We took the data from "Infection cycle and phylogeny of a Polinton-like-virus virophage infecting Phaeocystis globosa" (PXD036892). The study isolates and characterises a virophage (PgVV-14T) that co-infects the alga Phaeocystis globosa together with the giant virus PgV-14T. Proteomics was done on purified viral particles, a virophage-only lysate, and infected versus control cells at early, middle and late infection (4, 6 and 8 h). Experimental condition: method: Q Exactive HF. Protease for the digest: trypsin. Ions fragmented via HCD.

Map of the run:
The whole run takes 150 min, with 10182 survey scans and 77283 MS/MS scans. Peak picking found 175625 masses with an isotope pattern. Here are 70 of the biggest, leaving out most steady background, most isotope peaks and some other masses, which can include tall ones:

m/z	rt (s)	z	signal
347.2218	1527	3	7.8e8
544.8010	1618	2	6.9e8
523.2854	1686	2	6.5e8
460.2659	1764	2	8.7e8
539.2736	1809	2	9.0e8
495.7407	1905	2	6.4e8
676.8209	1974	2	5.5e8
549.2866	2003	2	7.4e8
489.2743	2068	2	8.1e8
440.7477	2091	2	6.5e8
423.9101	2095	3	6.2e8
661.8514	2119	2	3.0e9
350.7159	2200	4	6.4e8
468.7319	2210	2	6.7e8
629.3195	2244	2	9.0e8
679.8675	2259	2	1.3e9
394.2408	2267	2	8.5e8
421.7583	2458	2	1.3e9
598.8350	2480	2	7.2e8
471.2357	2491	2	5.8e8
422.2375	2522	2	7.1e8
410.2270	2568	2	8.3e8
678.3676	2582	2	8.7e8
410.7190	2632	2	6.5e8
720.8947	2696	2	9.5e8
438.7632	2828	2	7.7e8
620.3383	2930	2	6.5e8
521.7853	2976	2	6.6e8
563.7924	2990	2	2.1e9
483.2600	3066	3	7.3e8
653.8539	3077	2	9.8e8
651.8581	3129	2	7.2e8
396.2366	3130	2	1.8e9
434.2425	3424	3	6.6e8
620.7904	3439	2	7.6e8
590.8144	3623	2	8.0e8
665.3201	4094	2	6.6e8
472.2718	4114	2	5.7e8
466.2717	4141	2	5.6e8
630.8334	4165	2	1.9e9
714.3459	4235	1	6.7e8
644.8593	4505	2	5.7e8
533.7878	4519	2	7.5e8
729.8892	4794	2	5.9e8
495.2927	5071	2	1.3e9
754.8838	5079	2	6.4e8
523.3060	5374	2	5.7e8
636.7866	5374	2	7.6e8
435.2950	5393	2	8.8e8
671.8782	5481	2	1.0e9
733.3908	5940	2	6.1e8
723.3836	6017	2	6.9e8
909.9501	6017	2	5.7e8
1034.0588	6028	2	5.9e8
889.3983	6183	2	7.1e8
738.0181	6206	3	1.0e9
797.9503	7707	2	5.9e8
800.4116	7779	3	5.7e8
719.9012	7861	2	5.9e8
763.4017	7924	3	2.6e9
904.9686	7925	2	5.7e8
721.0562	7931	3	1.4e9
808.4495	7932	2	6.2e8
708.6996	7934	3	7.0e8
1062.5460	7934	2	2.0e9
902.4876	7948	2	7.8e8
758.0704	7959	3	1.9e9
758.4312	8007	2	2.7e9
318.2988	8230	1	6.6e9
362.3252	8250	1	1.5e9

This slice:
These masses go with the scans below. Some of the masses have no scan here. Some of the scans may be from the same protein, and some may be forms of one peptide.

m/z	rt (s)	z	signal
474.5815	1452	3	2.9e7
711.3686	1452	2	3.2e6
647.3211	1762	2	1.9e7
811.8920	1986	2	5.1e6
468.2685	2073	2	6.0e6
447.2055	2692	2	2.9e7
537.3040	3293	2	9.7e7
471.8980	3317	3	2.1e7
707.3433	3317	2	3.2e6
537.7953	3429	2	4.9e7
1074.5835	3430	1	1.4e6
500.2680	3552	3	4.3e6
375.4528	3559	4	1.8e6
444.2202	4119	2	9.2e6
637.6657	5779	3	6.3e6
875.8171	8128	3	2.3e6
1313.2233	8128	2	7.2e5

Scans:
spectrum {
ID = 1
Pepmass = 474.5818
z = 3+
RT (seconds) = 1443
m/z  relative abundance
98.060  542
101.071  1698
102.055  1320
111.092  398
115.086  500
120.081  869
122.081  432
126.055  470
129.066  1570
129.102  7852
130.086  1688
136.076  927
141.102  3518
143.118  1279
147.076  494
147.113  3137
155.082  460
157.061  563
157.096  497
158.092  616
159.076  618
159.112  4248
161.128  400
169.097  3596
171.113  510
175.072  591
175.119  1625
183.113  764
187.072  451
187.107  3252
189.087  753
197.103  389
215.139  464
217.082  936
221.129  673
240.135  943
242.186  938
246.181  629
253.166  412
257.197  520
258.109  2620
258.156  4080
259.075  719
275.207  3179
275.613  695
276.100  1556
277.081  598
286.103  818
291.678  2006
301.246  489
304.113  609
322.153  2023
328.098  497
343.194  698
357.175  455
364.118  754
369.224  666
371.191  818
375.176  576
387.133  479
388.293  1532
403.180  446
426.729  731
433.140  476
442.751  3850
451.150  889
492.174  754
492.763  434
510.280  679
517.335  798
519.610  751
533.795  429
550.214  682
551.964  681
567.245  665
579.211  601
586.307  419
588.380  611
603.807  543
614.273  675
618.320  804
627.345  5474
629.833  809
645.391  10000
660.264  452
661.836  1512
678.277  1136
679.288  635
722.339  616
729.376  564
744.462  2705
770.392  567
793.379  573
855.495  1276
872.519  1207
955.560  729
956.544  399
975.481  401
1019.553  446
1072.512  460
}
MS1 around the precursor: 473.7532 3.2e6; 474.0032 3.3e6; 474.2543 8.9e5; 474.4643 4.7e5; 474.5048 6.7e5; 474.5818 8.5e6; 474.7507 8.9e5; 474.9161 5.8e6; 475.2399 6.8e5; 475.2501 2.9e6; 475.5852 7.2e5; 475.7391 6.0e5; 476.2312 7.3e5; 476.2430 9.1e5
Ions assigned:
147.113 → y1 +K
275.207 → y2 +K
388.293 → y3 +I
517.335 → y4 +E
645.391 → y6 +GA
744.462 → y7 +V
872.519 → y8 +Q
1019.553 → y9 +M(ox)
510.280 → y9(2+)
618.320 → y11(2+) +SE
661.836 → y12(2+) +S
187.107 → b2 +VS
403.180 → b4 +SE
550.214 → b5 +M(ox)
678.277 → b6 +Q
129.102 → y1-18
130.086 → y1-17
257.197 → y2-18
855.495 → y8-17
955.560 → y9-64
629.833 → y12-64(2+)
169.097 → b2-18
614.273 → b6-64
660.264 → b6-18
159.112 → a2
258.109 → internal GAE
286.103 → internal SSE-18
304.113 → internal SSE
357.175 → internal VGAE
364.118 → internal SEM(ox)
371.191 → internal GAEI
451.150 → internal SSEM(ox)
492.174 → internal SEM(ox)Q
101.071 → Imm-Q
102.055 → Imm-E
Interpretation: VSSEM(ox)QVGAEIKK
Est. probability: 99%
Other possibilities: -

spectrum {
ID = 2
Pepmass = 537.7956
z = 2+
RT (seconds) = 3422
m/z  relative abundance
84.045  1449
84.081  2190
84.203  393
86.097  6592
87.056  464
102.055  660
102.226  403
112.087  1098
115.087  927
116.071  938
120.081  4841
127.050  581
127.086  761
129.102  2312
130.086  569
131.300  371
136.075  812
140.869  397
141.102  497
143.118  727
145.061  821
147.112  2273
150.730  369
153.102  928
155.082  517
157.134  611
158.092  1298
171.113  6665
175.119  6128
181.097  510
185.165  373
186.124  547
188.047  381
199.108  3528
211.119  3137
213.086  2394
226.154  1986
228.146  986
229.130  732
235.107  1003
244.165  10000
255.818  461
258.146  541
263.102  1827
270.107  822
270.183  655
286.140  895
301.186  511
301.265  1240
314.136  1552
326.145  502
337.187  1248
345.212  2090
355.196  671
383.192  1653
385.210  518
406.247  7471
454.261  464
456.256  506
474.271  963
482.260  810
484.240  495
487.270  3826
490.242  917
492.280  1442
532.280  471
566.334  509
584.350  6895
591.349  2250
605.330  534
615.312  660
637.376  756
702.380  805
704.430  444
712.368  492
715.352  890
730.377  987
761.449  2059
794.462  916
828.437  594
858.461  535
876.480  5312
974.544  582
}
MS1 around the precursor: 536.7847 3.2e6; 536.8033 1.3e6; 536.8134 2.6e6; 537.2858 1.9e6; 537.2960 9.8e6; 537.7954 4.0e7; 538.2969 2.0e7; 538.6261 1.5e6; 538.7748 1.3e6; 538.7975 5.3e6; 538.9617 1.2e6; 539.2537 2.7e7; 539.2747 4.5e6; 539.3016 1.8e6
Ions assigned:
147.112 → y1 +K
244.165 → y2 +P
345.212 → y3 +T
492.280 → y4 +F
591.349 → y5 +V
704.430 → y6 +I
761.449 → y7 +G
876.480 → y8 +N(deam)
487.270 → y9(2+) +P
199.108 → b2 +TP
314.136 → b3 +N(deam)
484.240 → b5 +GI
730.377 → b7 +VF
129.102 → y1-18
130.086 → y1-17
226.154 → y2-18
474.271 → y4-18
858.461 → y8-18
181.097 → b2-18
712.368 → b7-18
171.113 → a2
286.140 → a3
702.380 → a7
213.086 → internal PN(deam)
270.107 → internal PN(deam)G
383.192 → internal PN(deam)GI
385.210 → internal N(deam)GIV
482.260 → internal PN(deam)GIV
84.081 → Imm-K-17
86.097 → Imm-L/I
120.081 → Imm-F
Interpretation: TPN(deam)GIVFTPK
Est. probability: 99%
Other possibilities: -

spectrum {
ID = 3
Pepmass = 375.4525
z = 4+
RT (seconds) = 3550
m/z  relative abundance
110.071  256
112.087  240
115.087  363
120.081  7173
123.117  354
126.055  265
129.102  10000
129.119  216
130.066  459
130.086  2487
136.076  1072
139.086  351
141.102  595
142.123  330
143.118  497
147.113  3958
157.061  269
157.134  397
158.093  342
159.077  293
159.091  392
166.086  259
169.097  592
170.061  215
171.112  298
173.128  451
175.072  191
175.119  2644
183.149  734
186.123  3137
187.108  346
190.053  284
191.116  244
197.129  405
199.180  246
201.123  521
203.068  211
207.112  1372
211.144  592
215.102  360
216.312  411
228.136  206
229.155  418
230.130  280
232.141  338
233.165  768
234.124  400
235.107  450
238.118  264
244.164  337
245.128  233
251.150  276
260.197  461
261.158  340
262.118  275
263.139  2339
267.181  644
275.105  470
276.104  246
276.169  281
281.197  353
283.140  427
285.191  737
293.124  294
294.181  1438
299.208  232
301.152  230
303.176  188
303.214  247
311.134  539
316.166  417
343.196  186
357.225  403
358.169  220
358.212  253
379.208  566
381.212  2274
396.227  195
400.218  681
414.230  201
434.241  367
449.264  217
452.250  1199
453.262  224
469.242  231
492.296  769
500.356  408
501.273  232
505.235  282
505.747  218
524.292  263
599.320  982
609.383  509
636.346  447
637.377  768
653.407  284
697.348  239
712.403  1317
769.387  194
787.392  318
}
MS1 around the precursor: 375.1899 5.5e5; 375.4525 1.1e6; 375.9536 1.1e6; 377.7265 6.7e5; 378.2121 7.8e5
Ions assigned:
147.113 → y1 +K
294.181 → y2 +F
381.212 → y3 +S
452.250 → y4 +A
599.320 → y5 +F
712.403 → y6 +L
449.264 → y8(2+) +GK
186.123 → b2 +GK
285.191 → b3 +V
400.218 → b4 +D
787.392 → b8
263.139 → b8(3+)
129.102 → y1-18
130.086 → y1-17
276.169 → y2-18
434.241 → y4-18
169.097 → b2-17
267.181 → b3-18
469.242 → b5-18
769.387 → b8-18
159.077 → internal AS
175.072 → internal DS-28
187.108 → internal VD-28
203.068 → internal DS
207.112 → internal SF-28
215.102 → internal VD
233.165 → internal LF-28
235.107 → internal SF
261.158 → internal LF
299.208 → internal GKL
301.152 → internal DGK
343.196 → internal KVD
120.081 → Imm-F
Interpretation: GKVDSDGKLFASFK
Est. probability: 99%
Other possibilities: -

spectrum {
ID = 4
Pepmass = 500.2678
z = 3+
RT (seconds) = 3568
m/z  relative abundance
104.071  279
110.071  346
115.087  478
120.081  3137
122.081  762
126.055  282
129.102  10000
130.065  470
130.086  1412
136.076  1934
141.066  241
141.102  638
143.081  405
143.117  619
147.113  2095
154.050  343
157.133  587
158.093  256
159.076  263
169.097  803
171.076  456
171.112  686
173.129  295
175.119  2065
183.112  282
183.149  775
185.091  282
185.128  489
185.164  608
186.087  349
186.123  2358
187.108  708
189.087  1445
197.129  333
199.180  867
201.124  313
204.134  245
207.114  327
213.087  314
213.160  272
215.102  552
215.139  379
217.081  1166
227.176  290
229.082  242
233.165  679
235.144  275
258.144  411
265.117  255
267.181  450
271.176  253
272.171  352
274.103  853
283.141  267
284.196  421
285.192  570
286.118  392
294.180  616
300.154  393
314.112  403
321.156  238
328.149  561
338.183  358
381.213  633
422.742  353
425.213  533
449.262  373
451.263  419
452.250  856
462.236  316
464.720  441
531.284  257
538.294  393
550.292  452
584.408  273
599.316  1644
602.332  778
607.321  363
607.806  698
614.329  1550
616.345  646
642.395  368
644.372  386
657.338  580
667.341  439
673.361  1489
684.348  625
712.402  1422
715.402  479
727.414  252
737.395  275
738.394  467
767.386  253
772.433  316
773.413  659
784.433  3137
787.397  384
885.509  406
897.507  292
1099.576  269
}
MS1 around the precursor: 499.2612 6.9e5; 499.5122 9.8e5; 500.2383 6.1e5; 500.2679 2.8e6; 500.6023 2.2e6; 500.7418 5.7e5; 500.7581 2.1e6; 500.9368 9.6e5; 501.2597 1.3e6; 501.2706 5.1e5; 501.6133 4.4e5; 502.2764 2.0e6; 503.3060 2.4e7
Same neutral mass as scan 3, in a different charge state and at about the same time. Recurring here: scan 3's b8, y1, y2, y3, y4, y5, y6 and y8(2+).
Ions assigned:
147.113 → y1 +K
294.180 → y2 +F
381.213 → y3 +S
452.250 → y4 +A
599.316 → y5 +F
712.402 → y6 +L
449.262 → y8(2+) +GK
1099.576 → y10 +SD
550.292 → y10(2+)
607.806 → y11(2+) +D
657.338 → y12(2+) +V
186.123 → b2 +GK
285.192 → b3 +V
787.397 → b8
129.102 → y1-18
130.086 → y1-17
169.097 → b2-17
267.181 → b3-18
120.081 → Imm-F
Interpretation: GKVDSDGKLFASFK
Est. probability: 99%
Other possibilities: -

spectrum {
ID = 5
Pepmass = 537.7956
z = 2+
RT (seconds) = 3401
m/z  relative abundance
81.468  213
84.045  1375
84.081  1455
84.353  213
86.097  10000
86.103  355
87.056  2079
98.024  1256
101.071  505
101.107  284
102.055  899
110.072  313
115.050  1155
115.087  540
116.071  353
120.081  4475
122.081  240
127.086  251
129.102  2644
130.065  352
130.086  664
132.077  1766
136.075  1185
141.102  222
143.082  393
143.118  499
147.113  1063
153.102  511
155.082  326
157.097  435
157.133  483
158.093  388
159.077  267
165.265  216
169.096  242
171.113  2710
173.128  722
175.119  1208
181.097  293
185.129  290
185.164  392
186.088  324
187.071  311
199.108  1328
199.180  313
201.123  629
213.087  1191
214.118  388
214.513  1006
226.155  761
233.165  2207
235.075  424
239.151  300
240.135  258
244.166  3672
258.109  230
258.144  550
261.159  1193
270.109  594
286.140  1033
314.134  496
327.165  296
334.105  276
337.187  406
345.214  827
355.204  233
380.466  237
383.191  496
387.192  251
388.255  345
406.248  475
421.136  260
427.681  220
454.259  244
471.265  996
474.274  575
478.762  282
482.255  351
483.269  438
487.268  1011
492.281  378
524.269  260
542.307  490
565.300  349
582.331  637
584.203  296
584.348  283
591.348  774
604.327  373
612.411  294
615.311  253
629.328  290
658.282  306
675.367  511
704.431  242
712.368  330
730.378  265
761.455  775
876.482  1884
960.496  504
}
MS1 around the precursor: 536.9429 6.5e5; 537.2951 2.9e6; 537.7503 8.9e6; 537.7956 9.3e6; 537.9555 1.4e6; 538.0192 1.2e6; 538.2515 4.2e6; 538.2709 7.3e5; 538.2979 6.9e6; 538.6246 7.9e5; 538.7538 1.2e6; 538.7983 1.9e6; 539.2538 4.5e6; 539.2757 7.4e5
Same precursor as scan 2 and at about the same time. Recurring here: scan 2's y2, y3, y4, y5, y6, y7, y8 and y9(2+).
Ions assigned:
147.113 → y1 +K
244.166 → y2 +P
345.214 → y3 +T
492.281 → y4 +F
591.348 → y5 +V
704.431 → y6 +I
761.455 → y7 +G
876.482 → y8 +N(deam)
487.268 → y9(2+) +P
199.108 → b2 +TP
314.134 → b3 +N(deam)
730.378 → b7
129.102 → y1-18
130.086 → y1-17
226.155 → y2-18
474.274 → y4-18
478.762 → y9-17(2+)
181.097 → b2-18
565.300 → b6-18
712.368 → b7-18
171.113 → a2
286.140 → a3
213.087 → internal PN(deam)
270.109 → internal PN(deam)G
383.191 → internal PN(deam)GI
629.328 → internal PN(deam)GIVF
84.081 → Imm-K-17
86.097 → Imm-L/I
101.107 → Imm-K
120.081 → Imm-F
Interpretation: TPN(deam)GIVFTPK
Est. probability: 99%
Other possibilities: -

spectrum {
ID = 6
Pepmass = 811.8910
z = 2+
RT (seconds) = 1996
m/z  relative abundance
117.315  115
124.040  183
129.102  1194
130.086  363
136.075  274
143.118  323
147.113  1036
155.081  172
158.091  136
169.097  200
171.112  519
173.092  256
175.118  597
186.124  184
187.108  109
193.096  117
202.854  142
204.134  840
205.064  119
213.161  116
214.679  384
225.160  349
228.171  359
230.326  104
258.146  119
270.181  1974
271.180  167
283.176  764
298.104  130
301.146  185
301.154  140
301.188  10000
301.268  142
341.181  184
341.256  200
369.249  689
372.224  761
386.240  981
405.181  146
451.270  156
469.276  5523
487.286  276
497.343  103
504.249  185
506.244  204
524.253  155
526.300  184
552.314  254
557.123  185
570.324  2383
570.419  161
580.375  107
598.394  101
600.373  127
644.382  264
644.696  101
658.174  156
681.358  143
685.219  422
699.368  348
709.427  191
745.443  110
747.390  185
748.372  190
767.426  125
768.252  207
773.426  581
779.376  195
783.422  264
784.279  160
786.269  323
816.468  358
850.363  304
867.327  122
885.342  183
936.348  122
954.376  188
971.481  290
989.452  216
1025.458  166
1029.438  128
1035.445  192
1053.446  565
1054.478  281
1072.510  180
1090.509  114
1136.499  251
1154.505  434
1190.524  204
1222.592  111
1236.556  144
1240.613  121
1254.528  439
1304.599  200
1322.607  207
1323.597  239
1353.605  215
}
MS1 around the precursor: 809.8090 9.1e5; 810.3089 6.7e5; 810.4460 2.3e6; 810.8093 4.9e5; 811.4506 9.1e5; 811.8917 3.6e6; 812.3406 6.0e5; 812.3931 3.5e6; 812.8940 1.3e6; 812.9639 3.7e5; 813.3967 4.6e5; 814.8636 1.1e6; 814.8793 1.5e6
Ions assigned:
147.113 → y1 +K
204.134 → y2 +G
301.188 → y3 +P
372.224 → y4 +A
469.276 → y5 +P
570.324 → y6 +T
699.368 → y7 +E
850.363 → y8 +C(triox)
1254.528 → y11 +KM(ox)E
1353.605 → y12 +V
171.112 → b2 +GL
270.181 → b3 +V
369.249 → b4 +V
497.343 → b5 +K
644.382 → b6 +M(ox)
773.426 → b7 +E
1053.446 → b9 +C(triox)E
1154.505 → b10 +T
1322.607 → b12 +PA
129.102 → y1-18
130.086 → y1-17
186.124 → y2-18
187.108 → y2-17
283.176 → y3-18
552.314 → y6-18
681.358 → y7-18
341.181 → y7-18(2+)
709.427 → b7-64
1035.445 → b9-18
1090.509 → b10-64
1136.499 → b10-18
1304.599 → b12-18
143.118 → a2
341.256 → a4
1025.458 → a9
155.081 → internal PG
169.097 → internal PA
213.161 → internal LV
228.171 → internal VK
405.181 → internal KM(ox)E
504.249 → internal VKM(ox)E
557.123 → internal M(ox)EC(triox)E
Interpretation: GLVVKM(ox)EC(triox)ETPAPGK
Est. probability: 90%
Other possibilities: -

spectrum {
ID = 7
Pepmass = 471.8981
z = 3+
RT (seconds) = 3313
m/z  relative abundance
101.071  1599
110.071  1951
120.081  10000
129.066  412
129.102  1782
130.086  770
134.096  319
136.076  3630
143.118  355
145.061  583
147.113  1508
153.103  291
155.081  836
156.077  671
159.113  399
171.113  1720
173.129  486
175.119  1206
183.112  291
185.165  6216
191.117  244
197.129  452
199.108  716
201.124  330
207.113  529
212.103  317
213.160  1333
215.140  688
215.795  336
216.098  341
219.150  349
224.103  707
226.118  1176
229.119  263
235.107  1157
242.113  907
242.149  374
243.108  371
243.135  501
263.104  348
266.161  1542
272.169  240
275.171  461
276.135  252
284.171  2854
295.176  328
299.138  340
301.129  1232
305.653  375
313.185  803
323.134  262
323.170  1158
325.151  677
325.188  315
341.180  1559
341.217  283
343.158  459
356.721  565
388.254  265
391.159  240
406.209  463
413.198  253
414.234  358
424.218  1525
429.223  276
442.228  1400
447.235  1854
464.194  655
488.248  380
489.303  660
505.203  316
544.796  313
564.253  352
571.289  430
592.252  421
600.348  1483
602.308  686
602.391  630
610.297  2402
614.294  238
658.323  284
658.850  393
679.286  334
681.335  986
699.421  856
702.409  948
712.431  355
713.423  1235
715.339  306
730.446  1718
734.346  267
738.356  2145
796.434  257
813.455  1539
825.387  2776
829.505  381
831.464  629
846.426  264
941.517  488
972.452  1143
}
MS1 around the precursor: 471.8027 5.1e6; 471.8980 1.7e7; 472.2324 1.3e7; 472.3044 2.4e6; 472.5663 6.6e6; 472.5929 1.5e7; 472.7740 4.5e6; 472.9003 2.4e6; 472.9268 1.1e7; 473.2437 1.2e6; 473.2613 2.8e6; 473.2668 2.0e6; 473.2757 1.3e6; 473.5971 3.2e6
Ions assigned:
147.113 → y1 +K
284.171 → y2 +H
447.235 → y3 +Y
610.297 → y4 +Y
305.653 → y4(2+)
681.335 → y5 +A
738.356 → y6 +G
825.387 → y7 +S
413.198 → y7(2+)
972.452 → y8 +F
199.108 → b2 +TP
343.158 → b4 +GS
442.228 → b5 +V
129.102 → y1-18
130.086 → y1-17
266.161 → y2-18
429.223 → y3-18
325.151 → b4-18
424.218 → b5-18
571.289 → b6-18
658.323 → b7-18
715.339 → b8-18
171.113 → a2
414.234 → a5
101.071 → internal GA-28
129.066 → internal GA
145.061 → internal GS
155.081 → internal PG
207.113 → internal FS-28
216.098 → internal SGA
224.103 → internal PGS-18
235.107 → internal FS
242.113 → internal PGS
301.129 → internal YH
341.180 → internal PGSV
464.194 → internal YYH
488.248 → internal PGSVF
110.071 → Imm-H
120.081 → Imm-F
136.076 → Imm-Y
Interpretation: TPGSVFSGAYYHK
Est. probability: 99%
Other possibilities: -

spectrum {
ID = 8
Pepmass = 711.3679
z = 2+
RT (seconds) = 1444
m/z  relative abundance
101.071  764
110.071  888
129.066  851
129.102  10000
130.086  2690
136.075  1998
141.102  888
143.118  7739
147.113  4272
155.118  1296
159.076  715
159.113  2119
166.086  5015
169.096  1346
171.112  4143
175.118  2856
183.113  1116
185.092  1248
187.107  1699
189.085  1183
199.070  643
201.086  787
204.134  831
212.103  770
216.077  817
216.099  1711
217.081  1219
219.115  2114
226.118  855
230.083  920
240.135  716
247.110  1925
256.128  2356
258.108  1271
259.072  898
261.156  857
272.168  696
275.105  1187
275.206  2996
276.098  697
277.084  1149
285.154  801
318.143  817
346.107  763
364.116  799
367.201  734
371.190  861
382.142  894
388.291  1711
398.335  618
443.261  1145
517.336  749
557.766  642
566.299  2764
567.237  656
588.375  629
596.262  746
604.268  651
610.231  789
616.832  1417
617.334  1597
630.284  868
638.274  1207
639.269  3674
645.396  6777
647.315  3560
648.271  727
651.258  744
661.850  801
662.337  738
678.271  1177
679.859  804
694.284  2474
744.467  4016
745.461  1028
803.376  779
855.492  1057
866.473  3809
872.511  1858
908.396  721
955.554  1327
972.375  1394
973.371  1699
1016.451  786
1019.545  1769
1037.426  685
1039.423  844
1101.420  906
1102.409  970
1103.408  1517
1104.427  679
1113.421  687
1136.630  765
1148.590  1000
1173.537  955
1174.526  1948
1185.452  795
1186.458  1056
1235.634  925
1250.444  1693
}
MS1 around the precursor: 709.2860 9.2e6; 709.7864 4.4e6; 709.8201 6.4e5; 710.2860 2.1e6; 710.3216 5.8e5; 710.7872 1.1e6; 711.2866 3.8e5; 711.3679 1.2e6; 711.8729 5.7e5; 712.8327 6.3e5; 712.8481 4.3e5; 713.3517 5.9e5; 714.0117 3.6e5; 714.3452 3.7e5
The same neutral mass as scan 1, at another charge and at about the same time. Recurring here: that scan's y1, y2, y3, y4, y6, y7, y8 and y9.
Ions assigned:
147.113 → y1 +K
275.206 → y2 +K
388.291 → y3 +I
517.336 → y4 +E
588.375 → y5 +A
645.396 → y6 +G
744.467 → y7 +V
872.511 → y8 +Q
1019.545 → y9 +M(ox)
1148.590 → y10 +E
1235.634 → y11 +S
187.107 → b2 +VS
678.271 → b6
129.102 → y1-18
130.086 → y1-17
855.492 → y8-17
955.554 → y9-64
566.299 → y10-17(2+)
169.096 → b2-18
256.128 → b3-18
1016.451 → b10-18
159.113 → a2
258.108 → internal GAE
285.154 → internal QVG
346.107 → internal SEM(ox)-18
364.116 → internal SEM(ox)
371.190 → internal GAEI
101.071 → Imm-Q
Interpretation: VSSEM(ox)QVGAEIKK
Est. probability: 99%
Other possibilities: -

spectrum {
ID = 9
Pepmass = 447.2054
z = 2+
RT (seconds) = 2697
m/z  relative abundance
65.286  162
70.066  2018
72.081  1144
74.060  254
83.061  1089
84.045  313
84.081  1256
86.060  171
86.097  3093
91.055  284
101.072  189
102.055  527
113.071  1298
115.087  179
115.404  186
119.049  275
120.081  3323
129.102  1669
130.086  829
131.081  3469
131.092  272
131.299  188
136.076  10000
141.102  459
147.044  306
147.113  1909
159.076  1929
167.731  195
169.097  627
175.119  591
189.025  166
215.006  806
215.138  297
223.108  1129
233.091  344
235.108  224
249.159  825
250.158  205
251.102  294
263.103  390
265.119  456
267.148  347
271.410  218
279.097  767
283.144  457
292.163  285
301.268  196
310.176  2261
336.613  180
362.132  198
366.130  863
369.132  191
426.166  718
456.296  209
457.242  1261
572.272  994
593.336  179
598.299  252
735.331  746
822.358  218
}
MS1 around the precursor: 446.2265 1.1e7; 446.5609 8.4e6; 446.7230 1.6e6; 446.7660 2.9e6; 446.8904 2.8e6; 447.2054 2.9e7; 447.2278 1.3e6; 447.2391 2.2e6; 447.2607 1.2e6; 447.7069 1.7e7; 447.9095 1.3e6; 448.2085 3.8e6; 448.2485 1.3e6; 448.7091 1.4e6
Ions assigned:
147.113 → y1 +K
310.176 → y2 +Y
457.242 → y3 +F
572.272 → y4 +D
735.331 → y5 +Y
822.358 → y6 +S
159.076 → b2 +AS
129.102 → y1-18
130.086 → y1-17
292.163 → y2-18
131.081 → a2
223.108 → internal SY-28
233.091 → internal SY-18
235.108 → internal DF-28
251.102 → internal SY
263.103 → internal DF
279.097 → internal YD
366.130 → internal SYD
426.166 → internal YDF
84.081 → Imm-K-17
120.081 → Imm-F
136.076 → Imm-Y
Interpretation: ASYDFYK
Est. probability: 99%
Other possibilities: -

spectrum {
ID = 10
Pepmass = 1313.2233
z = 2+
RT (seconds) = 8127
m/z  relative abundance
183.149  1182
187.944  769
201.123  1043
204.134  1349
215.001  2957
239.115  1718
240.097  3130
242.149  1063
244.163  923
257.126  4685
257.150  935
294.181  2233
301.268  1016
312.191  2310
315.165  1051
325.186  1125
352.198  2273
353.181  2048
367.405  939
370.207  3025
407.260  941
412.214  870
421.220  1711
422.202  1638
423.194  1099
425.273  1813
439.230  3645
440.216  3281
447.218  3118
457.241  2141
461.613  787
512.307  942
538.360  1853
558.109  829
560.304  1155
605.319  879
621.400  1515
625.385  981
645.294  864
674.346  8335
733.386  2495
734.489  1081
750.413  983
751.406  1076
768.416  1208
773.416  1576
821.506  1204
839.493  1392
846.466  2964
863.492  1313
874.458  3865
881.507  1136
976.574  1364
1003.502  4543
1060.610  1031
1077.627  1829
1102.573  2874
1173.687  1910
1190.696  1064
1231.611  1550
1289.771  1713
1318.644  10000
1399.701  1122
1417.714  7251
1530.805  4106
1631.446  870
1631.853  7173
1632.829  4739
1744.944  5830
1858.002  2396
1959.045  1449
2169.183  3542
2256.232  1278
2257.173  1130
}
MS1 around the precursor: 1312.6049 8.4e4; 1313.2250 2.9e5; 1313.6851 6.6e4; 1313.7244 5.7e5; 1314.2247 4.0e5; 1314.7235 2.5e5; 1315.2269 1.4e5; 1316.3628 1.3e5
Ions assigned: none
Interpretation: unknown

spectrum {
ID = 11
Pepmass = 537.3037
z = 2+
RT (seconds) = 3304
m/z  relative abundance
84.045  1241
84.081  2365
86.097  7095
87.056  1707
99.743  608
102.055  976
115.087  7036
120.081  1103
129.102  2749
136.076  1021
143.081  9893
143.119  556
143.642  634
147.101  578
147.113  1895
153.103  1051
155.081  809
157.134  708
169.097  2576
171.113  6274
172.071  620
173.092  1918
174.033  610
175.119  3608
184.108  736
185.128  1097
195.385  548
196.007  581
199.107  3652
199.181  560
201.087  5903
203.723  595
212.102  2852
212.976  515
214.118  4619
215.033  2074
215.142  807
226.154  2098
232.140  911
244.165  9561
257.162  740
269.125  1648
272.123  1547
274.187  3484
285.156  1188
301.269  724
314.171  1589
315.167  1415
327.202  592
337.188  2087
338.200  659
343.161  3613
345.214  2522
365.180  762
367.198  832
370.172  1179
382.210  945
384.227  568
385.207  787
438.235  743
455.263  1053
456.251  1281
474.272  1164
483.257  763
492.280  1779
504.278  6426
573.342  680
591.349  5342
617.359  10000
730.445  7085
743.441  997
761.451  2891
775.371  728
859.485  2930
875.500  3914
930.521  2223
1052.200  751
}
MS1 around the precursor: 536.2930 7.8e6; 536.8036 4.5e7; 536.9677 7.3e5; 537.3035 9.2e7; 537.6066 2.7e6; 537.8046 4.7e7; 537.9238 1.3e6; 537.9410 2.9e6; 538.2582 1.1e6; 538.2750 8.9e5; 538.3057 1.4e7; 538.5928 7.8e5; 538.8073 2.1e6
Compared with scan 2, this peptide measures about 0.98 Da lighter. The peaks in common include that scan's b2, y1, y2, y3, y4, y5 and y7. Shifted by that mass: that scan's b5 to 483.257, y8 to 875.500.
Ions assigned:
147.113 → y1 +K
244.165 → y2 +P
345.214 → y3 +T
492.280 → y4 +F
591.349 → y5 +V
761.451 → y7 +GI
875.500 → y8 +N
199.107 → b2 +TP
370.172 → b4 +NG
483.257 → b5 +I
129.102 → y1-18
226.154 → y2-18
327.202 → y3-18
474.272 → y4-18
573.342 → y5-18
743.441 → y7-18
171.113 → a2
285.156 → a3
455.263 → a5
269.125 → internal PNG
382.210 → internal PNGI
384.227 → internal NGIV
84.081 → Imm-K-17
86.097 → Imm-L/I
87.056 → Imm-N
120.081 → Imm-F
Interpretation: TPNGIVFTPK
Est. probability: 99%
Other possibilities: -

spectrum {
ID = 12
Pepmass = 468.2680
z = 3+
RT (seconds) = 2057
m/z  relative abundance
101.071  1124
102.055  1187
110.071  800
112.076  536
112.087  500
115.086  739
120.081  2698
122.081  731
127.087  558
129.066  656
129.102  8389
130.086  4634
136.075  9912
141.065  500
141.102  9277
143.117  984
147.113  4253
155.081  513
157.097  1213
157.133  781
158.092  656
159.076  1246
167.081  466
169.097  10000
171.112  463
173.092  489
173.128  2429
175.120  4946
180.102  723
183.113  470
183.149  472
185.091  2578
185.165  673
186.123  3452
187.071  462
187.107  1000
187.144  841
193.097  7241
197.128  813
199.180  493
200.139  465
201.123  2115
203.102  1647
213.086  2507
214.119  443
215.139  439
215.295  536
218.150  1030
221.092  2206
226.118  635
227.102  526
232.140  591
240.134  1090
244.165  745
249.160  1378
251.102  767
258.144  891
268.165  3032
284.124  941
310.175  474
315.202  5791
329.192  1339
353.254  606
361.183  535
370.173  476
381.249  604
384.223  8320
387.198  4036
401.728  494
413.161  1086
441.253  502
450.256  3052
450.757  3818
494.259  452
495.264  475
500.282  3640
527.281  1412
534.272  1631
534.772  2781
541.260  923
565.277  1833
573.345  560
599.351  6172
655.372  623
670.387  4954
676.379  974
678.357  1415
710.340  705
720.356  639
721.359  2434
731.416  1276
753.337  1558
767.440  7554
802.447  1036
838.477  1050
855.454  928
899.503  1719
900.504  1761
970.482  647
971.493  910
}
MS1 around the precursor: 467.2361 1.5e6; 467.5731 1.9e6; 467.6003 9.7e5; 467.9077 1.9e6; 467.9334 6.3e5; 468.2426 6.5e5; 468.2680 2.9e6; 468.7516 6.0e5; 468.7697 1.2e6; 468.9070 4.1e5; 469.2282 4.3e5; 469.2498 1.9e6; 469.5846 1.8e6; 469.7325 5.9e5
Ions assigned: none
Interpretation: no reliable match

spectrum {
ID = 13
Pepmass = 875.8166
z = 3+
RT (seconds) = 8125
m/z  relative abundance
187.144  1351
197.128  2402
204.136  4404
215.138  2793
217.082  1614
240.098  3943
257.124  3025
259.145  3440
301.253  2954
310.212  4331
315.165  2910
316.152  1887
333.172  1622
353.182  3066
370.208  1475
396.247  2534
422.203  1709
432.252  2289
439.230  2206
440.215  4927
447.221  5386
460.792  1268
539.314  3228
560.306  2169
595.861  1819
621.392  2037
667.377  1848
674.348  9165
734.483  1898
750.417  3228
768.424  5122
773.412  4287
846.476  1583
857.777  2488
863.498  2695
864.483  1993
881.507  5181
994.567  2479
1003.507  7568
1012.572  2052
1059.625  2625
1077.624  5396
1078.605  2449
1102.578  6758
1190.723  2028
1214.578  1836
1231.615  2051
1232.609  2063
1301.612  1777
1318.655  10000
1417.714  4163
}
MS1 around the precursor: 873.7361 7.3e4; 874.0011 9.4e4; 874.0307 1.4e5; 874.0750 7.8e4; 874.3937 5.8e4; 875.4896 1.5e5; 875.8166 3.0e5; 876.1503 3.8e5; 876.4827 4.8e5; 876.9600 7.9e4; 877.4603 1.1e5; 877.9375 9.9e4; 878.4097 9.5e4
Ions assigned: none
Interpretation: not identified

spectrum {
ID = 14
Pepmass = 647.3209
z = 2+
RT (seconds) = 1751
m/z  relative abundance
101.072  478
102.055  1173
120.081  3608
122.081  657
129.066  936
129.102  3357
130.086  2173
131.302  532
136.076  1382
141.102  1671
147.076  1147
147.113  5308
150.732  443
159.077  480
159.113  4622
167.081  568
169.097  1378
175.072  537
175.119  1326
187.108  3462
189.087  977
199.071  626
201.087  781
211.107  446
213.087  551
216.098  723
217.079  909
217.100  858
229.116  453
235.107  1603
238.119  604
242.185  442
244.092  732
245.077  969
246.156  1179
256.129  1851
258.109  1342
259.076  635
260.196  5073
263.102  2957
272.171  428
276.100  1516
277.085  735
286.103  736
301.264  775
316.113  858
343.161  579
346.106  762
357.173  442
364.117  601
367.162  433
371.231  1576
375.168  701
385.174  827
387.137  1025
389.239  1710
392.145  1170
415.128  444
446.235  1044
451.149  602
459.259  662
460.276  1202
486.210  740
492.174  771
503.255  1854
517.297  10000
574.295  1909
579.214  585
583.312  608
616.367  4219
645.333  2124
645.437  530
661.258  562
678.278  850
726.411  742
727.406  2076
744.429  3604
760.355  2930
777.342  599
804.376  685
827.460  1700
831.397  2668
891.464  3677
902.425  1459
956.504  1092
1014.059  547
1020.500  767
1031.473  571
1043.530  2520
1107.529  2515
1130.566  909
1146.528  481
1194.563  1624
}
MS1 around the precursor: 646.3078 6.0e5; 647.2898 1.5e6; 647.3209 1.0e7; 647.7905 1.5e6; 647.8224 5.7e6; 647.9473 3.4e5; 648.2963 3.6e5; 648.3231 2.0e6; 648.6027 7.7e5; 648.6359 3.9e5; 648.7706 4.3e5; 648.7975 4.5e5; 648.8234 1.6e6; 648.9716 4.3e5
Against scan 8, the neutral mass is about 128.09 Da lighter. Recurring here: scan 8's b2, b6 and y1. Moved by the same mass: that scan's y3 to 260.196 (y2 here), y4 to 389.239 (y3 here), y5 to 460.276 (y4 here), y6 to 517.297 (y5 here), y7 to 616.367 (y6 here).
Ions assigned:
147.113 → y1 +K
260.196 → y2 +I
389.239 → y3 +E
460.276 → y4 +A
517.297 → y5 +G
616.367 → y6 +V
744.429 → y7 +Q
891.464 → y8 +M(ox)
446.235 → y8(2+)
1020.500 → y9 +E
1107.529 → y10 +S
1194.563 → y11 +S
187.108 → b2 +VS
678.278 → b6
777.342 → b7 +V
129.102 → y1-18
130.086 → y1-17
242.185 → y2-18
371.231 → y3-18
726.411 → y7-18
727.406 → y7-17
827.460 → y8-64
956.504 → y9-64
1043.530 → y10-64
1130.566 → y11-64
169.097 → b2-18
256.129 → b3-18
385.174 → b4-18
661.258 → b6-17
159.113 → a2
129.066 → internal GA
147.076 → internal SS-28
175.072 → internal SS
201.087 → internal AE
258.109 → internal GAE
259.076 → internal EM(ox)-18
276.100 → internal M(ox)Q
277.085 → internal EM(ox)
346.106 → internal SEM(ox)-18
357.173 → internal VGAE
364.117 → internal SEM(ox)
375.168 → internal M(ox)QV
451.149 → internal SSEM(ox)
492.174 → internal SEM(ox)Q
101.072 → Imm-Q
102.055 → Imm-E
Interpretation: VSSEM(ox)QVGAEIK
Est. probability: 99%
Other possibilities: -

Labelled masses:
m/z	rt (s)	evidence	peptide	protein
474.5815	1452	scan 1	VSSEM(ox)QVGAEIKK	Mitochondrial outer membrane protein porin (A0A7S0HNL0)
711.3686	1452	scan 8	VSSEM(ox)QVGAEIKK	Mitochondrial outer membrane protein porin (A0A7S0HNL0)
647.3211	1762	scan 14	VSSEM(ox)QVGAEIK	Mitochondrial outer membrane protein porin (A0A7S0HNL0)
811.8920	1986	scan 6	GLVVKM(ox)EC(triox)ETPAPGK	Mitochondrial outer membrane protein porin (A0A7S0HNL0)
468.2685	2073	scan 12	unknown	-
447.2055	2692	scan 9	ASYDFYK	Mitochondrial outer membrane protein porin (A0A7S0HNL0)
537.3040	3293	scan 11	TPNGIVFTPK	Mitochondrial outer membrane protein porin (A0A7S0HNL0)
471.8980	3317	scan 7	TPGSVFSGAYYHK	Mitochondrial outer membrane protein porin (A0A7S0HNL0)
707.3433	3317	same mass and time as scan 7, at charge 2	TPGSVFSGAYYHK	Mitochondrial outer membrane protein porin (A0A7S0HNL0)
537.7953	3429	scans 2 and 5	TPN(deam)GIVFTPK	Mitochondrial outer membrane protein porin (A0A7S0HNL0)
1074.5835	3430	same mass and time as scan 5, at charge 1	TPN(deam)GIVFTPK	Mitochondrial outer membrane protein porin (A0A7S0HNL0)
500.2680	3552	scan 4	GKVDSDGKLFASFK	Mitochondrial outer membrane protein porin (A0A7S0HNL0)
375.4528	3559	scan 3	GKVDSDGKLFASFK	Mitochondrial outer membrane protein porin (A0A7S0HNL0)
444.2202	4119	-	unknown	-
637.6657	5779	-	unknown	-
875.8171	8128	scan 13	unknown	-
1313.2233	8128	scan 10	unknown	-

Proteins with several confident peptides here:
- Scans 1, 2, 3, 4, 5, 6, 7, 8, 9, 11 and 14: 7 peptides of Mitochondrial outer membrane protein porin (PANT1444_LOCUS14266, A0A7S0HNL0, Phaeocystis antarctica). These scans cover residues 55-64, 111-125, 147-153, 208-233 and 258-271 of its 306 residues.